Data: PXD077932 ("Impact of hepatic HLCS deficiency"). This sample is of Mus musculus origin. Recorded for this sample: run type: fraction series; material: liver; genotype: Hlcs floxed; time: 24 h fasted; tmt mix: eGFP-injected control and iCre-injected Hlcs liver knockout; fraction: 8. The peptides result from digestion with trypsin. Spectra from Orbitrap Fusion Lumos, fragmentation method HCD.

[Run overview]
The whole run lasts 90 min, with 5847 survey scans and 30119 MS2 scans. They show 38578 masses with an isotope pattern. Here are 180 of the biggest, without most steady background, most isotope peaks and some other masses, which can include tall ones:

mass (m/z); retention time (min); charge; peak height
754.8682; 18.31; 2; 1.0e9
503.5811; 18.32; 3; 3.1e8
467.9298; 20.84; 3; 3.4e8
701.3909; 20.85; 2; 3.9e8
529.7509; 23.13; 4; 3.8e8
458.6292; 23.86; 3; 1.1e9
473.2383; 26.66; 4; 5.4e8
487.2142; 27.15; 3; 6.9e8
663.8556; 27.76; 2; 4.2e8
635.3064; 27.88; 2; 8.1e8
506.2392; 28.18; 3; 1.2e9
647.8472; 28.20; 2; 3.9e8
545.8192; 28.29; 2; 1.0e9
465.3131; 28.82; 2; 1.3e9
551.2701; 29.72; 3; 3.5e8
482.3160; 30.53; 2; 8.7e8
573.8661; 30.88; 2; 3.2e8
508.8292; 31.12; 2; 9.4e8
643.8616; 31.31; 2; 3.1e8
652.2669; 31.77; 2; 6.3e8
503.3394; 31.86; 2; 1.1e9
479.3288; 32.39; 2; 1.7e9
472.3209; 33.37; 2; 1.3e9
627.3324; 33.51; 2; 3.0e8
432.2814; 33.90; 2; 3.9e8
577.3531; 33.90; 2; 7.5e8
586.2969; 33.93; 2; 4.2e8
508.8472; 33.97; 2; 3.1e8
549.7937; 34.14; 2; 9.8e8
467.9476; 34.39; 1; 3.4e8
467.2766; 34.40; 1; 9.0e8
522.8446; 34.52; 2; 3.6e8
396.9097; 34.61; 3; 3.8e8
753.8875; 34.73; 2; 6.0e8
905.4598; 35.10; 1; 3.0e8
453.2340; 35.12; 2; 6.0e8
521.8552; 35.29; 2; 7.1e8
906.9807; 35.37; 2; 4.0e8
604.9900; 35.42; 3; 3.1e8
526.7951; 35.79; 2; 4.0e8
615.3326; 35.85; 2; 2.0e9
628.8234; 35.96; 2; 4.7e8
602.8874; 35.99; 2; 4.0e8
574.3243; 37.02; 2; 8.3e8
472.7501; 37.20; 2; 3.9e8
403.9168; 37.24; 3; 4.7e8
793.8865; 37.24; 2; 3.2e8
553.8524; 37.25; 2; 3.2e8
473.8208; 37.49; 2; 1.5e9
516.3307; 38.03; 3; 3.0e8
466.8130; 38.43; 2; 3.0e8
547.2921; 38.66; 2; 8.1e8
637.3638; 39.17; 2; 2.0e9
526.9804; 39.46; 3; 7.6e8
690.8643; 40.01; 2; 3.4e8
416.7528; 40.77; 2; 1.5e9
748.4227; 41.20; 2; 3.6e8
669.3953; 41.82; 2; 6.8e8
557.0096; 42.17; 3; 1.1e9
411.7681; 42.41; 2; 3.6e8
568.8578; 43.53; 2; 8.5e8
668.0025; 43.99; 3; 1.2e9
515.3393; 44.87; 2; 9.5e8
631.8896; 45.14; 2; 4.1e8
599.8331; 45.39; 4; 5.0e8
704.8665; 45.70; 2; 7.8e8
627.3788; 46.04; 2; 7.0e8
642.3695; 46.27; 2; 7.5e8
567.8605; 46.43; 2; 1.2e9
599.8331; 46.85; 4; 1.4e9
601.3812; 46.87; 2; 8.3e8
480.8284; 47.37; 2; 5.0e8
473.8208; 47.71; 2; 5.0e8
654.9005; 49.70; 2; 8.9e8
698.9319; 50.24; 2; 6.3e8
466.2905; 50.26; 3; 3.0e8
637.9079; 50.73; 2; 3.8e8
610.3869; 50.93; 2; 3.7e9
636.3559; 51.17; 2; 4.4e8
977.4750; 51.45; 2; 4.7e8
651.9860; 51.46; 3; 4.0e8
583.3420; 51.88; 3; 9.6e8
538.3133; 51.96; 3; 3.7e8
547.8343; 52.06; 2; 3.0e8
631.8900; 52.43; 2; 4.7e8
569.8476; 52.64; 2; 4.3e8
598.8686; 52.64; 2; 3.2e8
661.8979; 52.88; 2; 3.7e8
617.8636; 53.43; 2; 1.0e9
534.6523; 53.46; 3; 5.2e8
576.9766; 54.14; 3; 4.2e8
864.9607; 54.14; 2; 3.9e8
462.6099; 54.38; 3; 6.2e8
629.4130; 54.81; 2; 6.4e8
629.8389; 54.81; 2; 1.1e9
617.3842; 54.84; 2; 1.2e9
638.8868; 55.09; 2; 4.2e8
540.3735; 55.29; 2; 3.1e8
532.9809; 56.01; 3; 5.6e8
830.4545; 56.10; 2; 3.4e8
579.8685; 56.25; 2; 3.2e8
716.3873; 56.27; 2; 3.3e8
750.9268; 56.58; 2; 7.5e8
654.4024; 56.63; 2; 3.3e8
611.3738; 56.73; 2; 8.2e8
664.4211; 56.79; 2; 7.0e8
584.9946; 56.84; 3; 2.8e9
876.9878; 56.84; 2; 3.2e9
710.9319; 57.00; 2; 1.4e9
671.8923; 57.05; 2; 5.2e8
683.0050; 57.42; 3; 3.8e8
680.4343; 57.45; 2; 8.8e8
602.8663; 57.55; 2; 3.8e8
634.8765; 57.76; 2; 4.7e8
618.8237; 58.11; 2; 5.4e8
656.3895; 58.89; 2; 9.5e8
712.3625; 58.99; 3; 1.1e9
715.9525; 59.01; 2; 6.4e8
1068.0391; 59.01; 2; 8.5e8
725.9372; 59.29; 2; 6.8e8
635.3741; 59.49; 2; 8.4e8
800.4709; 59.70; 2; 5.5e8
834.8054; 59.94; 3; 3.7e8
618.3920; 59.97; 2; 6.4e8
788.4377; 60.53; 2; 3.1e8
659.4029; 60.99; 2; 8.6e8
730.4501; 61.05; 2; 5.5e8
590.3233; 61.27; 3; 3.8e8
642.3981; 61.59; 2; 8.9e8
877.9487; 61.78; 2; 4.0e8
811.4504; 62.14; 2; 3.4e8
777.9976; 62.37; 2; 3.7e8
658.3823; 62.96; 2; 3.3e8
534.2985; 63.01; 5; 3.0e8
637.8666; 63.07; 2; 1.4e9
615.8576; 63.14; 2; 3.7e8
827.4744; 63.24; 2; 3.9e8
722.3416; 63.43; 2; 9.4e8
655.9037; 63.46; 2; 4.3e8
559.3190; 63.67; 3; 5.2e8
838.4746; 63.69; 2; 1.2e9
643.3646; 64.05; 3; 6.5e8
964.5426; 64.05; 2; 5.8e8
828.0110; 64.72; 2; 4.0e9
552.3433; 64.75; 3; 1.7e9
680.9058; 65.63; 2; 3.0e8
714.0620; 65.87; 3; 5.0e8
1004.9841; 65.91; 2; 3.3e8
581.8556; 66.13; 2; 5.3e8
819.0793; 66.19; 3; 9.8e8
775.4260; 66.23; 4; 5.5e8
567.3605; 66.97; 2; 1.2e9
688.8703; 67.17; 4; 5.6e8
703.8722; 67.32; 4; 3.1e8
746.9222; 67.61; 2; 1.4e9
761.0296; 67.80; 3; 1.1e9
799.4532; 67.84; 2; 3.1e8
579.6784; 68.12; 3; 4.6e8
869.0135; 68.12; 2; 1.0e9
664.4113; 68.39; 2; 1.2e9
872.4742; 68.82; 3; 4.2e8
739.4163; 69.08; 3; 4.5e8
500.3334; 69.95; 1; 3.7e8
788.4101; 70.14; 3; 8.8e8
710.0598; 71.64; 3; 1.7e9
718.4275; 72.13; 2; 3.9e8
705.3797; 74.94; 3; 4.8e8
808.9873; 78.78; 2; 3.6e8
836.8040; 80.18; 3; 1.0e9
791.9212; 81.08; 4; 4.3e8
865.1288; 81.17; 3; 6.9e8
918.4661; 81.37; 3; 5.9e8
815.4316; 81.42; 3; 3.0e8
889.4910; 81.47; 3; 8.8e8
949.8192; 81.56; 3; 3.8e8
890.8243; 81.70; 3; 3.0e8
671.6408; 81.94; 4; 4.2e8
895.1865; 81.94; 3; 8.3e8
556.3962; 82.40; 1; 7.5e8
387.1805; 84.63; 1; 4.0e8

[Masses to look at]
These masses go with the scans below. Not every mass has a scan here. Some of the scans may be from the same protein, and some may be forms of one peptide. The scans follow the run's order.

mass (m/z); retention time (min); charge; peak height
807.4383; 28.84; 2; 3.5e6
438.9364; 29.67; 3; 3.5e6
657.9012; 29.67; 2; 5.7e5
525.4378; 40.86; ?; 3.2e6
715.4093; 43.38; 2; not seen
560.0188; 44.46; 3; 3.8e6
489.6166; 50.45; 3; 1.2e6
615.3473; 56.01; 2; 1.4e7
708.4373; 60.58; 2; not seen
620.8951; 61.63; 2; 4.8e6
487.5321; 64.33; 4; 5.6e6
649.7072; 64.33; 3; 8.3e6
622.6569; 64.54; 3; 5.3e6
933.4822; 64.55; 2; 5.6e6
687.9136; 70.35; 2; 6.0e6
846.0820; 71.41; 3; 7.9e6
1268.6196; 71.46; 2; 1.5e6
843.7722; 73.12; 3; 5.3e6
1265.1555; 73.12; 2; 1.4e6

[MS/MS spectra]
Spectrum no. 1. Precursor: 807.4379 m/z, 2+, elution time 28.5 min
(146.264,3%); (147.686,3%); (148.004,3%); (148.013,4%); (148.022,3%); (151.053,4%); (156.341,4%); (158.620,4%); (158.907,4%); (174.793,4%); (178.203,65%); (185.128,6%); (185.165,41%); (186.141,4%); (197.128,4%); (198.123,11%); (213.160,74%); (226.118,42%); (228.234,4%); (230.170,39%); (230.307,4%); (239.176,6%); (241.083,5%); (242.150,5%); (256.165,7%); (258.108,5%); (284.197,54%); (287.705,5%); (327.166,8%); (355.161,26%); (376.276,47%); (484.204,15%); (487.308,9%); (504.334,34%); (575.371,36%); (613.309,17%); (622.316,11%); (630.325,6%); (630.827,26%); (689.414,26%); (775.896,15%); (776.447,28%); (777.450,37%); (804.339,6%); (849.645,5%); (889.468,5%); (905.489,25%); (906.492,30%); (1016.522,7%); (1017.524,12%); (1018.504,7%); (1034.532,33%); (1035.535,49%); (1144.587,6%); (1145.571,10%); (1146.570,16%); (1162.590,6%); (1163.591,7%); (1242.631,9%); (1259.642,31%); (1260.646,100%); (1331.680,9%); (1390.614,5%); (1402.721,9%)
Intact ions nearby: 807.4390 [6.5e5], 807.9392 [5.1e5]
Potential peptides: unidentified

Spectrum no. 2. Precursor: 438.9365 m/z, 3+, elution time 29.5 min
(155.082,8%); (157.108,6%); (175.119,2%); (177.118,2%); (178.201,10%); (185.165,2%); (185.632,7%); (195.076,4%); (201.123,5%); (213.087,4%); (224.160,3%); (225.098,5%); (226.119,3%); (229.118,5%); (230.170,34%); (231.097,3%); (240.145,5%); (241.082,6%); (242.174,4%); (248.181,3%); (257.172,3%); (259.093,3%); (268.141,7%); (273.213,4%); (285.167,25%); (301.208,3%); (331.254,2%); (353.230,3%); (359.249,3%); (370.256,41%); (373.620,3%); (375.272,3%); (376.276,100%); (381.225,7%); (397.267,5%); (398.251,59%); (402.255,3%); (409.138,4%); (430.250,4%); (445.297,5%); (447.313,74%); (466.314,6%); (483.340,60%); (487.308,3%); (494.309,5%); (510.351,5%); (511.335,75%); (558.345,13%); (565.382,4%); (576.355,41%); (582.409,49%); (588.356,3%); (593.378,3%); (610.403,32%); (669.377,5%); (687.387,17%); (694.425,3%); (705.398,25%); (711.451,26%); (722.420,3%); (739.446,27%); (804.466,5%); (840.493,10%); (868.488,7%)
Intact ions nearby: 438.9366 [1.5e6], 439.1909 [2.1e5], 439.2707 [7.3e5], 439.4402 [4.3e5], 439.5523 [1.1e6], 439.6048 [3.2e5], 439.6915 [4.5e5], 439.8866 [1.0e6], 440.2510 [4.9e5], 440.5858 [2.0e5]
Potential peptides:
#1 RQIIVEEAK(tmt) (prob. 99%)
Source protein: Cofilin-2 (Cfl2, P45591)
Peak annotations:
* 201.123 = internal VE-CO
* 224.160 = y2++
* 229.118 = internal VE
* 230.170 = whole tag
* 231.097 = internal EE-CO
* 241.082 = internal EE-H2O
* 257.172 = a2
* 259.093 = internal EE
* 268.141 = b2-NH3
* 285.167 = b2
* 359.249 = y1-NH3
* 370.256 = a3
* 376.276 = y1
* 381.225 = b3-NH3
* 398.251 = b3
* 447.313 = y2
* 483.340 = a4
* 494.309 = b4-NH3
* 511.335 = b4
* 558.345 = y3-H2O
* 576.355 = y3
* 582.409 = a5
* 593.378 = b5-NH3
* 610.403 = b5
* 687.387 = y4-H2O
* 705.398 = y4
* 711.451 = a6
* 722.420 = b6-NH3
* 739.446 = b6
* 804.466 = y5
* 840.493 = a7
* 868.488 = b7

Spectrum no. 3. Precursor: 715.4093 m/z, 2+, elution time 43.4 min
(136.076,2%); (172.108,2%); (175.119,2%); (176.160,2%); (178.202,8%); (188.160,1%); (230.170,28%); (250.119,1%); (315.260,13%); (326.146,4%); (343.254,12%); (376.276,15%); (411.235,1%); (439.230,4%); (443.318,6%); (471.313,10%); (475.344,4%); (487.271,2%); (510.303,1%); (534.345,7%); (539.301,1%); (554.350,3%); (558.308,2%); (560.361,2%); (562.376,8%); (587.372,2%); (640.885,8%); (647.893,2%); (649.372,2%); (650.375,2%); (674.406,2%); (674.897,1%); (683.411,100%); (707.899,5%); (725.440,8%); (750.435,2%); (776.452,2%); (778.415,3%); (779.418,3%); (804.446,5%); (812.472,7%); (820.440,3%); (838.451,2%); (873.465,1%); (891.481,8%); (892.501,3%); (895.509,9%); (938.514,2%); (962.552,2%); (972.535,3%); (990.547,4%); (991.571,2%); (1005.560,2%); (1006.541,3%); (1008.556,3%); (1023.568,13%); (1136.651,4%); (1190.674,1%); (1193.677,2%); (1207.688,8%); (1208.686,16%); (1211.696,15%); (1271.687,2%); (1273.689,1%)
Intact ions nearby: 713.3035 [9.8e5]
Potential peptides:
#1 (tmt)-IQM(ox)SYSVK(tmt) (prob. 99%)
Source protein: Transmembrane 9 superfamily member 3 (Tm9sf3, Q9ET30)
Peak annotations:
* 136.076 = imm(Y)
* 230.170 = whole tag
* 315.260 = a1
* 343.254 = b1
* 376.276 = y1
* 443.318 = a2
* 471.313 = b2
* 475.344 = y2
* 554.350 = b3-CH4SO
* 562.376 = y3
* 683.411 = prec-CH4SO++
* 725.440 = y4
* 804.446 = b5-CH4SO
* 812.472 = y5
* 891.481 = b6-CH4SO
* 895.509 = y6-CH4SO
* 990.547 = b7-CH4SO
* 1023.568 = y7-CH4SO

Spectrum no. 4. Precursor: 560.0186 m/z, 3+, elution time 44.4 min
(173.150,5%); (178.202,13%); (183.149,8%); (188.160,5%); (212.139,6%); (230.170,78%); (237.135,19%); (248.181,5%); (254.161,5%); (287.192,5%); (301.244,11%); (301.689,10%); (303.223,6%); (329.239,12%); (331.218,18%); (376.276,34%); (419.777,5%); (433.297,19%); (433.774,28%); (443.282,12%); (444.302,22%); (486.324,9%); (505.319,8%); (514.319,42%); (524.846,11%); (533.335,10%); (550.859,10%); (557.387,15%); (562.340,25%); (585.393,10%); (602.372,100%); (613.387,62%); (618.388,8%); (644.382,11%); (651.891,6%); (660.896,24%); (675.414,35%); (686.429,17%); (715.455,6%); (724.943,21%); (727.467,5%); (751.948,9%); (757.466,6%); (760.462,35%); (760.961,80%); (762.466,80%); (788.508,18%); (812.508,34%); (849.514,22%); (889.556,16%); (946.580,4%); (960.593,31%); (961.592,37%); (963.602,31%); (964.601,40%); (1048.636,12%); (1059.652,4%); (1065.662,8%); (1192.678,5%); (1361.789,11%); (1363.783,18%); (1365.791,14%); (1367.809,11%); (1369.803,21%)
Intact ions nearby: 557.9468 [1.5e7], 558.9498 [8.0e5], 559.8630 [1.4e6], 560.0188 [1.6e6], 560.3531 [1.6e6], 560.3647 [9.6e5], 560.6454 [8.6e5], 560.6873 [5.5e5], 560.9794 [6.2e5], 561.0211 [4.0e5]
Potential peptides:
#1 (tmt)-VNAVPRPIPEK(tmt) (prob. 99%)
Source protein: Transmembrane 9 superfamily member 3 (Tm9sf3, Q9ET30)
Peak annotations:
* 230.170 = whole tag
* 301.244 = a1
* 301.689 = y3++
* 329.239 = b1
* 376.276 = y1
* 433.774 = b6++
* 443.282 = b2
* 486.324 = a3
* 505.319 = y2
* 514.319 = b3
* 533.335 = y7++
* 585.393 = a4
* 602.372 = y3
* 613.387 = b4
* 618.388 = y9++
* 651.891 = b10++
* 675.414 = y10++
* 715.455 = y4
* 812.508 = y5
* 849.514 = b6-NH3
* 963.602 = b7
* 1048.636 = y7-NH3
* 1059.652 = b8-NH3
* 1065.662 = y7

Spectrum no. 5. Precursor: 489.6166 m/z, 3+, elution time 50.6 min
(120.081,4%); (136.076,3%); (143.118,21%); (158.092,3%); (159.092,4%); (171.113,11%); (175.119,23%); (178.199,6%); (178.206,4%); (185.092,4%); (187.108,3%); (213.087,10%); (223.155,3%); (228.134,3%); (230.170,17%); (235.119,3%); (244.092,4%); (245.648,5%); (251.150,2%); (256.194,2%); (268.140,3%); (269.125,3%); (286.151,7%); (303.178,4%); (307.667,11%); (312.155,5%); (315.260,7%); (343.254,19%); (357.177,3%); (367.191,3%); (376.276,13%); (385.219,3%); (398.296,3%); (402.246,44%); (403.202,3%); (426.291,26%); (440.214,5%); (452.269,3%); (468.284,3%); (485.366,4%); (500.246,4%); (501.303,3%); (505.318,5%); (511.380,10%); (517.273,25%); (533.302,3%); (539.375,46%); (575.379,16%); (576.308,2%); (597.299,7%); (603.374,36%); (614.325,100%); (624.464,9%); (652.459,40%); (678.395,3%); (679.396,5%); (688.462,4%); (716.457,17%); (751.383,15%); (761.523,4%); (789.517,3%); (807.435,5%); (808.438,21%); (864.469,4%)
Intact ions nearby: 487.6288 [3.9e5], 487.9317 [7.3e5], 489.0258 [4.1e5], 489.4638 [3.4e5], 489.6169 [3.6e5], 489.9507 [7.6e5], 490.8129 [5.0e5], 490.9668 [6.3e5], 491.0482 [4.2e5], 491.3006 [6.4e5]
Potential peptides:
#1 (tmt)-LM(ox)ILHPDVQR (prob. 99%)
Source protein: Cytochrome P450 2D26 (Cyp2d26, Q8CIM7) (or a close relative)
Peak annotations:
* 158.092 = y1-NH3
* 175.119 = y1
* 185.092 = internal PD-CO
* 213.087 = internal PD
* 223.155 = internal LH-CO
* 228.134 = internal VQ
* 230.170 = whole tag
* 235.119 = internal HP
* 251.150 = internal LH
* 286.151 = y2-NH3
* 303.178 = y2
* 307.667 = y5++
* 312.155 = internal PDV
* 315.260 = a1
* 343.254 = b1
* 367.191 = y6-H2O++
* 385.219 = y3-NH3
* 402.246 = y3
* 426.291 = b2-CH4SO
* 440.214 = internal PDVQ
* 468.284 = prec-CH4SO+++
* 500.246 = y4-NH3
* 517.273 = y4
* 533.302 = b7++
* 539.375 = b3-CH4SO
* 575.379 = a3
* 597.299 = y5-NH3
* 603.374 = b3
* 614.325 = y5
* 652.459 = b4-CH4SO
* 688.462 = a4
* 716.457 = b4
* 751.383 = y6
* 789.517 = b5-CH4SO
* 864.469 = y7

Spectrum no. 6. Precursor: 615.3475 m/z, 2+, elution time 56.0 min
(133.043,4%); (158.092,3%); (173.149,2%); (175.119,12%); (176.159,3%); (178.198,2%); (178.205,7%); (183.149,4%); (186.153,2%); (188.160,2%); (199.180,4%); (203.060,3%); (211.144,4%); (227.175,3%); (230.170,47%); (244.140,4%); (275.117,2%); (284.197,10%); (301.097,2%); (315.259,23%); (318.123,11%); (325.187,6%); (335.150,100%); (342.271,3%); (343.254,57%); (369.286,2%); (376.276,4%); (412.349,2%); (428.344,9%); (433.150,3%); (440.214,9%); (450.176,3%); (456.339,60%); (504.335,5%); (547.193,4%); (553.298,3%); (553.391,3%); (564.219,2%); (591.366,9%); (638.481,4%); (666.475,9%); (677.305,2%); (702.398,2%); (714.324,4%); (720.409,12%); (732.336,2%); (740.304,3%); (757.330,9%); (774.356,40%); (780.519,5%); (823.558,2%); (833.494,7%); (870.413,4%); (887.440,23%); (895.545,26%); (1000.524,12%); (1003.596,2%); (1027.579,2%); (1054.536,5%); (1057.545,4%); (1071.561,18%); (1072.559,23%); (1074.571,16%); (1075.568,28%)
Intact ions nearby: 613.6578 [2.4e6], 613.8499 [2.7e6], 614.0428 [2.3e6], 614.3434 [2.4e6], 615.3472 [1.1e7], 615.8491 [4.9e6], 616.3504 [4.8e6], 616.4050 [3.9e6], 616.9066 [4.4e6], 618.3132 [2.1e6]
Potential peptides:
#1 (tmt)-LLPLNDC(cam)R (prob. 99%)
Source protein: Cofilin-2 (Cfl2, P45591)
Peak annotations:
* 133.043 = imm(C(cam))
* 158.092 = y1-NH3
* 175.119 = y1
* 183.149 = internal LP-CO
* 211.144 = internal LP
* 230.170 = whole tag
* 315.259 = a1
* 318.123 = y2-NH3
* 325.187 = internal PLN
* 335.150 = y2
* 343.254 = b1
* 428.344 = a2
* 433.150 = y3-NH3
* 440.214 = internal PLND
* 450.176 = y3
* 456.339 = b2
* 547.193 = y4-NH3
* 553.391 = b3
* 564.219 = y4
* 638.481 = a4
* 666.475 = b4
* 677.305 = y5
* 757.330 = y6-NH3
* 774.356 = y6
* 780.519 = b5
* 870.413 = y7-NH3
* 887.440 = y7
* 895.545 = b6

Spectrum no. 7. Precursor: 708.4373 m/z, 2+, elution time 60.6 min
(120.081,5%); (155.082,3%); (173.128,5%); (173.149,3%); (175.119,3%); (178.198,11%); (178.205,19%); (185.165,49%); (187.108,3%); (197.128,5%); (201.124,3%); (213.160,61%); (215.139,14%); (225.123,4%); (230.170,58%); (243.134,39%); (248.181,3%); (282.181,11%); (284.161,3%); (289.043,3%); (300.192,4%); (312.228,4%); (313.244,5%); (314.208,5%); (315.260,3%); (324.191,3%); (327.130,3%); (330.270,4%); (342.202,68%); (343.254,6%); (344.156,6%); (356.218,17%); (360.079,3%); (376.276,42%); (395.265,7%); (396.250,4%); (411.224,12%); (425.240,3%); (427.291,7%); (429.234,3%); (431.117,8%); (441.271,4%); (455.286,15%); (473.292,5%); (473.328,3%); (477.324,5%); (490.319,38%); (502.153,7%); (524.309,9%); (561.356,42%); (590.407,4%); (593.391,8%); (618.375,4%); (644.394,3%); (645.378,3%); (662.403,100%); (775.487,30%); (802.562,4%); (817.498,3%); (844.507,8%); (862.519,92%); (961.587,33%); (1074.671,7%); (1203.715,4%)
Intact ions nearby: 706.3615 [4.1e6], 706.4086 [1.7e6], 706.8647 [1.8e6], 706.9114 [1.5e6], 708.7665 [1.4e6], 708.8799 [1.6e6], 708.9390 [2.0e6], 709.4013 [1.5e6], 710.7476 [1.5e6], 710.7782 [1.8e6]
Potential peptides:
#1 VLELVSITANK(tmt) (prob. 99%)
Source protein: Serine hydroxymethyltransferase, mitochondrial (Shmt2, Q9CZN7)
Peak annotations:
* 173.128 = internal SI-CO
* 185.165 = a2
* 187.108 = internal VS
* 197.128 = internal IT-H2O
* 201.124 = internal SI
* 213.160 = b2
* 215.139 = internal IT
* 225.123 = internal LE-H2O
* 230.170 = whole tag
* 243.134 = internal LE
* 282.181 = internal LVS-H2O
* 300.192 = internal LVS
* 314.208 = a3
* 324.191 = b3-H2O
* 342.202 = b3
* 356.218 = internal LEL
* 376.276 = y1
* 427.291 = a4
* 429.234 = internal ELVS
* 455.286 = b4
* 473.292 = y2-NH3
* 490.319 = y2
* 561.356 = y3
* 644.394 = y4-H2O
* 645.378 = y4-NH3
* 662.403 = y4
* 775.487 = y5
* 844.507 = y6-H2O
* 862.519 = y6
* 961.587 = y7
* 1074.671 = y8
* 1203.715 = y9

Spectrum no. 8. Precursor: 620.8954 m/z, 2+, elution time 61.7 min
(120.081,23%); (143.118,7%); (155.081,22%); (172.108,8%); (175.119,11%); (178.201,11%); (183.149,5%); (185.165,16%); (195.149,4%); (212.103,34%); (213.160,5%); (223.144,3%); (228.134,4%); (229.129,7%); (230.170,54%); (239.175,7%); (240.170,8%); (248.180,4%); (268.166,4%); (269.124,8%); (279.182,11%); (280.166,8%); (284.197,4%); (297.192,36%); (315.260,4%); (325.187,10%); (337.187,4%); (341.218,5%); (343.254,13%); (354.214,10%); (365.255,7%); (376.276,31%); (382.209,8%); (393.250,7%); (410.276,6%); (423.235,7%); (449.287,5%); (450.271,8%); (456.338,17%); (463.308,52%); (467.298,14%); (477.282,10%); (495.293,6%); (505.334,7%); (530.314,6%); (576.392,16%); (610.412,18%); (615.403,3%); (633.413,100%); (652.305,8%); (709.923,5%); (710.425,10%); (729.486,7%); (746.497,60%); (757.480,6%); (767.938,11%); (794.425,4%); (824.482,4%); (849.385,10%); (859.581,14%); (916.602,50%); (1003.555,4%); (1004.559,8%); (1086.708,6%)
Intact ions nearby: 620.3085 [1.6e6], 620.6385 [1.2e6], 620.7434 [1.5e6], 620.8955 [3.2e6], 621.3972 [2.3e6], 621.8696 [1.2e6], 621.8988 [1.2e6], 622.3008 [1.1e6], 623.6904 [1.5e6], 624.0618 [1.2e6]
Potential peptides:
#1 GPGIGLLGISK(tmt) (prob. 99%)
Source protein: Acyl-coenzyme A thioesterase 1 (Acot1, O55137) (or a close relative)
Peak annotations:
* 155.081 = b2
* 212.103 = b3
* 228.134 = internal GIG
* 230.170 = whole tag
* 268.166 = internal PGI
* 284.197 = internal IGL
* 297.192 = a4
* 325.187 = b4
* 341.218 = internal GIGL
* 354.214 = a5
* 376.276 = y1
* 382.209 = b5
* 463.308 = y2
* 467.298 = a6
* 477.282 = b6-H2O
* 495.293 = b6
* 576.392 = y3
* 615.403 = y4-H2O
* 633.413 = y4
* 746.497 = y5
* 859.581 = y6
* 916.602 = y7
* 1086.708 = y9

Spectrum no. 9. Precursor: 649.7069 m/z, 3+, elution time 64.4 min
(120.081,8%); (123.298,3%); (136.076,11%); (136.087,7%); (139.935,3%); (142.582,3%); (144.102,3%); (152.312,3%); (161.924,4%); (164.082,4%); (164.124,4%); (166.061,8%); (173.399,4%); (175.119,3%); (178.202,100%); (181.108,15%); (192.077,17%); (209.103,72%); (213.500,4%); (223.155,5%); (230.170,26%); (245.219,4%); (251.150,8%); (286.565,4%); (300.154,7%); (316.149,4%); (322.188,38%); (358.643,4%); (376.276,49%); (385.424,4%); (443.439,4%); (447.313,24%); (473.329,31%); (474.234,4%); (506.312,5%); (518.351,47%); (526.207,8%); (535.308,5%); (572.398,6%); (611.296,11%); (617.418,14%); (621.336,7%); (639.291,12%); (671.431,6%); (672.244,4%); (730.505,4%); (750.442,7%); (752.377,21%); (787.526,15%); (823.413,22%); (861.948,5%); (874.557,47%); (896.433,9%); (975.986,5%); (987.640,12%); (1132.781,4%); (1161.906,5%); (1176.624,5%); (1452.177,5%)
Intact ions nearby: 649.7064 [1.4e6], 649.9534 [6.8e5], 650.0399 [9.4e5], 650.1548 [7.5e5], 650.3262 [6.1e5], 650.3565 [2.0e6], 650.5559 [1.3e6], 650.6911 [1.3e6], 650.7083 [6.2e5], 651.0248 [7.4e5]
Potential peptides:
#1 AHLLADMAHISGLVAAK(tmt) (prob. 99%)
Source protein: Serine hydroxymethyltransferase, mitochondrial (Shmt2, Q9CZN7)
Peak annotations:
* 181.108 = a2
* 209.103 = b2
* 223.155 = internal HL-CO
* 230.170 = whole tag
* 251.150 = internal HL
* 300.154 = internal LAD
* 322.188 = b3
* 376.276 = y1
* 447.313 = y2
* 506.312 = b5
* 518.351 = y3
* 617.418 = y4
* 621.336 = b6
* 730.505 = y5
* 752.377 = b7
* 787.526 = y6
* 823.413 = b8
* 874.557 = y7
* 987.640 = y8

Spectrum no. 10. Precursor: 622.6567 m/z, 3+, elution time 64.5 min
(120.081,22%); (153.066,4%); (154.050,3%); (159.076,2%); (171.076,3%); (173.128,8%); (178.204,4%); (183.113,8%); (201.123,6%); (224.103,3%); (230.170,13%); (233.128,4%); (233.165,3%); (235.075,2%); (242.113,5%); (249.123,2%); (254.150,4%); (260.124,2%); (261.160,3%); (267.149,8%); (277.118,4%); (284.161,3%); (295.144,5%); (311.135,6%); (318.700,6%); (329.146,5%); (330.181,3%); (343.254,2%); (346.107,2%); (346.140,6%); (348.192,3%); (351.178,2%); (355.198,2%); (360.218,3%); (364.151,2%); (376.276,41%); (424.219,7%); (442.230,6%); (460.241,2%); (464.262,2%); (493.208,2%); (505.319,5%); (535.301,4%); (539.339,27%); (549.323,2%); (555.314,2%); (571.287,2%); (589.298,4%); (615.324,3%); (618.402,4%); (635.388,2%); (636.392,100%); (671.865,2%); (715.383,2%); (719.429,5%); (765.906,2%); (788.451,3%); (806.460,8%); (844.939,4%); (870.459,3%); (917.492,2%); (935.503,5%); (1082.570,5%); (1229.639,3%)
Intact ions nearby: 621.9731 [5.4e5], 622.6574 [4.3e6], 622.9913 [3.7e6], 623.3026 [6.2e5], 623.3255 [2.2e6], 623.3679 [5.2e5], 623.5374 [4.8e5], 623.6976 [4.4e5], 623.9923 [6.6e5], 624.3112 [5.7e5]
Potential peptides:
#1 ISATSIFFESM(ox)PYK(tmt) (prob. 90%)
Source protein: Serine hydroxymethyltransferase, mitochondrial (Shmt2, Q9CZN7) (or a close relative)
Peak annotations:
* 120.081 = imm(F)
* 159.076 = internal SA
* 173.128 = a2
* 183.113 = b2-H2O
* 201.123 = b2
* 230.170 = whole tag
* 233.165 = internal IF-CO
* 235.075 = internal SM(ox)
* 242.113 = internal SAT-H2O
* 249.123 = internal FE-CO
* 254.150 = b3-H2O
* 260.124 = internal SAT
* 261.160 = internal IF
* 267.149 = internal FF-CO
* 277.118 = internal FE
* 295.144 = internal FF
* 318.700 = y3++
* 330.181 = internal SIF-H2O
* 346.140 = internal FES-H2O
* 348.192 = internal SIF
* 355.198 = b4-H2O
* 364.151 = internal FES
* 376.276 = y1
* 442.230 = b5-H2O
* 460.241 = b5
* 539.339 = y2
* 555.314 = b6-H2O
* 636.392 = y3
* 719.429 = y4-CH4SO
* 806.460 = y5-CH4SO
* 870.459 = y5
* 935.503 = y6-CH4SO
* 1082.570 = y7-CH4SO
* 1229.639 = y8-CH4SO

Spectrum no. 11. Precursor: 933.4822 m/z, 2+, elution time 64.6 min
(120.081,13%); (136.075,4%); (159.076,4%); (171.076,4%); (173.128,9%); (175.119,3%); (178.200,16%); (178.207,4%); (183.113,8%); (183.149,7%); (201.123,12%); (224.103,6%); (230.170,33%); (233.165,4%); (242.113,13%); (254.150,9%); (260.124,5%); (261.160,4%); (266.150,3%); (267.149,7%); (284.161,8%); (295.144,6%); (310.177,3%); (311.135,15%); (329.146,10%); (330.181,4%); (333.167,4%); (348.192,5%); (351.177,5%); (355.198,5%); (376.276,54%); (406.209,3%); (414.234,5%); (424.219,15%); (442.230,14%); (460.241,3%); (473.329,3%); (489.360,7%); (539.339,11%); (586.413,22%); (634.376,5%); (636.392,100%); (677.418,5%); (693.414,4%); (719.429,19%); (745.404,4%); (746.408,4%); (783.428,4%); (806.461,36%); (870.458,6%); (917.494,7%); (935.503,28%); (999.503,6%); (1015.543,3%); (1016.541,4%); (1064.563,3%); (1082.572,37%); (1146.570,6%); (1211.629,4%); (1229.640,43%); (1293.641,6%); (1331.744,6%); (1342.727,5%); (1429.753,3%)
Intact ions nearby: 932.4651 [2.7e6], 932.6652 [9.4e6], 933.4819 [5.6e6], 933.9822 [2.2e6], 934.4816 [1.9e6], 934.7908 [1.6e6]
The same neutral mass as scan 10, at another charge and at about the same time. Shared peaks include scan 10's b2, b5, y1, y2, y3 and y5.
Potential peptides:
#1 ISATSIFFESM(ox)PYK(tmt) (prob. 99%)
Source protein: Serine hydroxymethyltransferase, mitochondrial (Shmt2, Q9CZN7) (or a close relative)
Peak annotations:
* 120.081 = imm(F)
* 136.075 = imm(Y)
* 173.128 = a2
* 183.113 = b2-H2O
* 201.123 = b2
* 230.170 = whole tag
* 242.113 = internal SAT-H2O
* 254.150 = b3-H2O
* 260.124 = internal SAT
* 330.181 = internal SIF-H2O
* 348.192 = internal SIF
* 355.198 = b4-H2O
* 376.276 = y1
* 442.230 = b5-H2O
* 460.241 = b5
* 539.339 = y2
* 636.392 = y3
* 719.429 = y4-CH4SO
* 783.428 = y4
* 806.461 = y5-CH4SO
* 870.458 = y5
* 935.503 = y6-CH4SO
* 999.503 = y6
* 1082.572 = y7-CH4SO
* 1146.570 = y7
* 1229.640 = y8-CH4SO
* 1293.641 = y8
* 1342.727 = y9-CH4SO
* 1429.753 = y10-CH4SO

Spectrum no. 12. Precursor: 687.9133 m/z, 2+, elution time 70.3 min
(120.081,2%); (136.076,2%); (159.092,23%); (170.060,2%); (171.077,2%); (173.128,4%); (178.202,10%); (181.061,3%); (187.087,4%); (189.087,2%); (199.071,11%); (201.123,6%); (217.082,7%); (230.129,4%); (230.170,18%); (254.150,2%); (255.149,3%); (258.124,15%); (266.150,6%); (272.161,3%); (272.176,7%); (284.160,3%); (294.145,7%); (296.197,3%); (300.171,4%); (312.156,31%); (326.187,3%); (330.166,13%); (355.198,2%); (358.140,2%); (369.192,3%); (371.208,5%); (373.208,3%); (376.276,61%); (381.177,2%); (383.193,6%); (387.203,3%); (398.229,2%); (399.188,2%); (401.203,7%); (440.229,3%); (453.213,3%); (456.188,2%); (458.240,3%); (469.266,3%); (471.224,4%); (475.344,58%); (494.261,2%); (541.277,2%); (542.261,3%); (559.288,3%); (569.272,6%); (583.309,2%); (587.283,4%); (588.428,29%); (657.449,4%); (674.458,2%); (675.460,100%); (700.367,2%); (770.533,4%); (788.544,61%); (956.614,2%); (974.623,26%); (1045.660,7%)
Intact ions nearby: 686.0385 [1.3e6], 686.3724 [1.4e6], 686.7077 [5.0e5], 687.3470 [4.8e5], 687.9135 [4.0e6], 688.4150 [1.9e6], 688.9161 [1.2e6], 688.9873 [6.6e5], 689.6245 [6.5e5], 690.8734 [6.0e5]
Potential peptides:
#1 ESLAWLSLVK(tmt) (prob. 99%)
Source protein: Deoxyribose-phosphate aldolase (Dera, Q91YP3)
Peak annotations:
* 159.092 = imm(W)
* 173.128 = internal SL-CO
* 189.087 = a2
* 199.071 = b2-H2O
* 201.123 = internal SL
* 217.082 = b2
* 230.129 = internal AW-CO
* 230.170 = whole tag
* 254.150 = internal SLA-H2O
* 258.124 = internal AW
* 272.161 = internal SLA
* 272.176 = internal WL-CO
* 300.171 = internal WL
* 312.156 = b3-H2O
* 330.166 = b3
* 369.192 = internal WLS-H2O
* 371.208 = internal LAW
* 373.208 = a4
* 376.276 = y1
* 383.193 = b4-H2O
* 387.203 = internal WLS
* 401.203 = b4
* 458.240 = internal SLAW
* 475.344 = y2
* 559.288 = a5
* 569.272 = b5-H2O
* 587.283 = b5
* 588.428 = y3
* 657.449 = y4-H2O
* 675.460 = y4
* 700.367 = b6
* 770.533 = y5-H2O
* 788.544 = y5
* 956.614 = y6-H2O
* 974.623 = y6
* 1045.660 = y7

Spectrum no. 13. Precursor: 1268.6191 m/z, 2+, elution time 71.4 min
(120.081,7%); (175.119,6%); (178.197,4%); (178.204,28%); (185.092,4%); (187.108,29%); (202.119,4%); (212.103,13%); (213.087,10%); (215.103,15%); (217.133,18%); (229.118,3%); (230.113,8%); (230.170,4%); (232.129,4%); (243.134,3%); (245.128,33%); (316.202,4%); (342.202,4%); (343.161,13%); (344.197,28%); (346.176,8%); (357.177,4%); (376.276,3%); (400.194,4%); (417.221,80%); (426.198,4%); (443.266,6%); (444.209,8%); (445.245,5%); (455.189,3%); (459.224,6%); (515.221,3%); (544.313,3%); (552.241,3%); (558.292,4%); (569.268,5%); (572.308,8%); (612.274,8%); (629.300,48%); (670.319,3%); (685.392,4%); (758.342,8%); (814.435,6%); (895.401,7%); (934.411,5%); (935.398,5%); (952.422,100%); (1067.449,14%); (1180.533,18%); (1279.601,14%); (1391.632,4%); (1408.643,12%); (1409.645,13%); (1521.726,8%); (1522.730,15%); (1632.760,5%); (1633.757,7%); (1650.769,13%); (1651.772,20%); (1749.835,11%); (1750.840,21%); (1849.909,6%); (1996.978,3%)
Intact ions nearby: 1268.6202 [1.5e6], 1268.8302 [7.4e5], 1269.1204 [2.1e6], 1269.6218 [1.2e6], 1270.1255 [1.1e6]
Potential peptides:
#1 DVQTPFVVELEVLDGHEPDGGQR (prob. 99%)
Source protein: Acyl-coenzyme A thioesterase 1 (Acot1, O55137) (or a close relative)
Peak annotations:
* 120.081 = imm(F)
* 175.119 = y1
* 185.092 = internal PD-CO
* 187.108 = a2
* 202.119 = internal QT-CO
* 212.103 = internal QT-H2O
* 213.087 = internal PD
* 215.103 = b2
* 217.133 = internal PF-CO
* 229.118 = internal VE
* 230.113 = internal QT
* 243.134 = internal EL
* 245.128 = internal PF
* 342.202 = internal VEL
* 343.161 = b3
* 344.197 = internal PFV
* 346.176 = internal TPF
* 400.194 = y4-NH3
* 417.221 = y4
* 426.198 = b4-H2O
* 443.266 = internal PFVV
* 444.209 = b4
* 445.245 = internal TPFV
* 455.189 = internal PDGGQ
* 515.221 = y5-NH3
* 572.308 = internal PFVVE
* 612.274 = y6-NH3
* 629.300 = y6
* 670.319 = b6-H2O
* 685.392 = internal PFVVEL
* 758.342 = y7
* 895.401 = y8
* 934.411 = y9-H2O
* 935.398 = y9-NH3
* 952.422 = y9
* 1067.449 = y10
* 1180.533 = y11
* 1279.601 = y12
* 1408.643 = y13
* 1409.645 = y13 iso1
* 1521.726 = y14
* 1632.760 = y15-H2O
* 1633.757 = y15-NH3
* 1650.769 = y15
* 1651.772 = y15 iso1
* 1749.835 = y16
* 1750.840 = y16 iso1

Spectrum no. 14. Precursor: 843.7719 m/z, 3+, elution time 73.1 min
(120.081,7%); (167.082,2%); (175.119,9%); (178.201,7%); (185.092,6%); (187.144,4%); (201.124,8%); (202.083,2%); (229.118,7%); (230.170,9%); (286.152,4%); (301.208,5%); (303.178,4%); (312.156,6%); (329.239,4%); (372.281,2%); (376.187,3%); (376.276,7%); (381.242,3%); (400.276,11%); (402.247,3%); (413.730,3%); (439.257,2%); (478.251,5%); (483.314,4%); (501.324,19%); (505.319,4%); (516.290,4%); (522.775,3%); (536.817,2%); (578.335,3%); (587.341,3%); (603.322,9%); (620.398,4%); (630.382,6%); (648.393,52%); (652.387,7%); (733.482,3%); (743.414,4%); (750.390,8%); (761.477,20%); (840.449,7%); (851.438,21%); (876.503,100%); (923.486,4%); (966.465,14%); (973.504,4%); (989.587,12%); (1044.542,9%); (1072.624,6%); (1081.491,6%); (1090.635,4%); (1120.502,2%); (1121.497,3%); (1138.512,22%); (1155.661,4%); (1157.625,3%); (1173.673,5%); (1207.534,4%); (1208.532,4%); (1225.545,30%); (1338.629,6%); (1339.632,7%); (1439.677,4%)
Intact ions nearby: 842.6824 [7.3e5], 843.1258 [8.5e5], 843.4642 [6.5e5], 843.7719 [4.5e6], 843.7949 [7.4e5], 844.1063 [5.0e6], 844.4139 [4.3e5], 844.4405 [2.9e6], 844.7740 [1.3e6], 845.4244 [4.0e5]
Potential peptides:
#1 (tmt)-AVTFIDLTTLSGDDTFSNVQR (prob. 99%)
Source protein: Deoxyribose-phosphate aldolase (Dera, Q91YP3)
Peak annotations:
* 120.081 = imm(F)
* 175.119 = y1
* 201.124 = internal VT
* 202.083 = internal SN
* 229.118 = internal ID
* 230.170 = whole tag
* 286.152 = y2-NH3
* 301.208 = b1
* 303.178 = y2
* 372.281 = a2
* 376.187 = internal FID
* 400.276 = b2
* 402.247 = y3
* 483.314 = b3-H2O
* 501.324 = b3
* 516.290 = y4
* 603.322 = y5
* 620.398 = a4
* 630.382 = b4-H2O
* 648.393 = b4
* 733.482 = a5
* 750.390 = y6
* 761.477 = b5
* 851.438 = y7
* 876.503 = b6
* 966.465 = y8
* 989.587 = b7
* 1072.624 = b8-H2O
* 1081.491 = y9
* 1090.635 = b8
* 1120.502 = y10-H2O
* 1121.497 = y10-NH3
* 1138.512 = y10
* 1173.673 = b9-H2O
* 1207.534 = y11-H2O
* 1208.532 = y11-H2O iso1
* 1225.545 = y11
* 1338.629 = y12
* 1339.632 = y12 iso1
* 1439.677 = y13
Probably co-isolated: (tmt)-VPSTETEALASNLM(ox)GMFEK(tmt) (3+), giving y1 376.276, y2 505.319, y3 652.387, b5 743.414, y5 840.449, b7 973.504, b8 1044.542, b9 1157.625

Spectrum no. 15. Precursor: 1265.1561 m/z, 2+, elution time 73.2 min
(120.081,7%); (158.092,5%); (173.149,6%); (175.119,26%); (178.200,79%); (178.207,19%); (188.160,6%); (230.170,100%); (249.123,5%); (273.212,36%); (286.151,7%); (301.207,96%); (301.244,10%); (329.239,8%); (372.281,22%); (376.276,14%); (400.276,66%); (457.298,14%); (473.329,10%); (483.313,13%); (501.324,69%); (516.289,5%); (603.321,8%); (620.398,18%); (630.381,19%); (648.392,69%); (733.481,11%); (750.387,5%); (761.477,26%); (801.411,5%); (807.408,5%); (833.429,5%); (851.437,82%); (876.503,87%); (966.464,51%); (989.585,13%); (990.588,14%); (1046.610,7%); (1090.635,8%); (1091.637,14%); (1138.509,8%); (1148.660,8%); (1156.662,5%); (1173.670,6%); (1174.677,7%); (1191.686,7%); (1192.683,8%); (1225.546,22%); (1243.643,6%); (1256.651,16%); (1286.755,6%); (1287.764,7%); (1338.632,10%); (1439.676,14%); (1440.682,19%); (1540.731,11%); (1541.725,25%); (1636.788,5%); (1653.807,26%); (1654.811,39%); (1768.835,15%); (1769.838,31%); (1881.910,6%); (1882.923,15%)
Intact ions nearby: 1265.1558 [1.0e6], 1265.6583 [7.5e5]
Same neutral mass as scan 14, at another charge and at about the same time. Recurring here: scan 14's y5, y6, y7, y8, y10, y11, y12 and y13.
Potential peptides:
#1 (tmt)-AVTFIDLTTLSGDDTFSNVQR (prob. 99%)
Source protein: Deoxyribose-phosphate aldolase (Dera, Q91YP3)
Peak annotations:
* 120.081 = imm(F)
* 158.092 = y1-NH3
* 175.119 = y1
* 230.170 = whole tag
* 249.123 = internal TF
* 273.212 = a1
* 286.151 = y2-NH3
* 301.207 = b1
* 372.281 = a2
* 400.276 = b2
* 473.329 = a3
* 483.313 = b3-H2O
* 501.324 = b3
* 516.289 = y4
* 603.321 = y5
* 620.398 = a4
* 630.381 = b4-H2O
* 648.392 = b4
* 733.481 = a5
* 750.387 = y6
* 761.477 = b5
* 833.429 = y7-H2O
* 851.437 = y7
* 876.503 = b6
* 966.464 = y8
* 989.585 = b7
* 990.588 = b7 iso1
* 1090.635 = b8
* 1138.509 = y10
* 1173.670 = b9-H2O
* 1174.677 = b9-H2O iso1
* 1191.686 = b9
* 1192.683 = b9 iso1
* 1225.546 = y11
* 1256.651 = prec-NH3++
* 1286.755 = b10-H2O
* 1287.764 = b10-H2O iso1
* 1338.632 = y12
* 1439.676 = y13
* 1440.682 = y13 iso1
* 1540.731 = y14
* 1636.788 = y15-NH3
* 1653.807 = y15
* 1654.811 = y15 iso1
* 1768.835 = y16
* 1769.838 = y16 iso1
* 1881.910 = y17

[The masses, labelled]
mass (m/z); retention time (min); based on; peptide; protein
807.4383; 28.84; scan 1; not assigned; -
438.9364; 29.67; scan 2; RQIIVEEAK(tmt); Cfl2
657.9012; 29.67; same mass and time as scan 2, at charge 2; RQIIVEEAK(tmt); Cfl2
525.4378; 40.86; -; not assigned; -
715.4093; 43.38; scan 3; (tmt)-IQM(ox)SYSVK(tmt); Tm9sf3
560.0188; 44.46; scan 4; (tmt)-VNAVPRPIPEK(tmt); Tm9sf3
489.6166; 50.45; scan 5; (tmt)-LM(ox)ILHPDVQR; Cyp2d26 (or a close relative)
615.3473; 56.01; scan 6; (tmt)-LLPLNDC(cam)R; Cfl2
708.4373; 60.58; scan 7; VLELVSITANK(tmt); Shmt2
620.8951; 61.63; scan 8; GPGIGLLGISK(tmt); Acot1 (or a close relative)
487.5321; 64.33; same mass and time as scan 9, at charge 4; AHLLADMAHISGLVAAK(tmt); Shmt2
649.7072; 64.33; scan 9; AHLLADMAHISGLVAAK(tmt); Shmt2
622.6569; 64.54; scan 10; ISATSIFFESM(ox)PYK(tmt); Shmt2 (or a close relative)
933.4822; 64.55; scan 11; ISATSIFFESM(ox)PYK(tmt); Shmt2 (or a close relative)
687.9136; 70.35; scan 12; ESLAWLSLVK(tmt); Dera
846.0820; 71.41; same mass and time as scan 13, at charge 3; DVQTPFVVELEVLDGHEPDGGQR; Acot1 (or a close relative)
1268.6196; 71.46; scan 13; DVQTPFVVELEVLDGHEPDGGQR; Acot1 (or a close relative)
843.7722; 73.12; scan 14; (tmt)-AVTFIDLTTLSGDDTFSNVQR; Dera
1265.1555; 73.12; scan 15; (tmt)-AVTFIDLTTLSGDDTFSNVQR; Dera

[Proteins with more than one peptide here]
- Scans 2 and 6: 2 peptides of Cofilin-2 (Cfl2, P45591). These scans cover residues 45-53 and 74-81 of its 166 residues.
- Scans 3 and 4: 2 peptides of Transmembrane 9 superfamily member 3 (Tm9sf3, Q9ET30). These scans cover residues 187-194 and 428-438 of its 587 residues.
- Scans 7, 9, 10 and 11: 3 peptides of Serine hydroxymethyltransferase, mitochondrial (Shmt2, Q9CZN7). These scans cover residues 183-196, 246-262 and 399-409 of its 504 residues. 1 of the peptides could also come from a close relative.
- Scans 8 and 13: 2 peptides of Acyl-coenzyme A thioesterase 1 (Acot1, O55137). These scans cover residues 97-119 and 223-233 of its 419 residues. Each could also come from a close relative.
- Scans 12, 14 and 15: 2 peptides of Deoxyribose-phosphate aldolase (Dera, Q91YP3). These scans cover residues 50-70 and 264-273 of its 318 residues.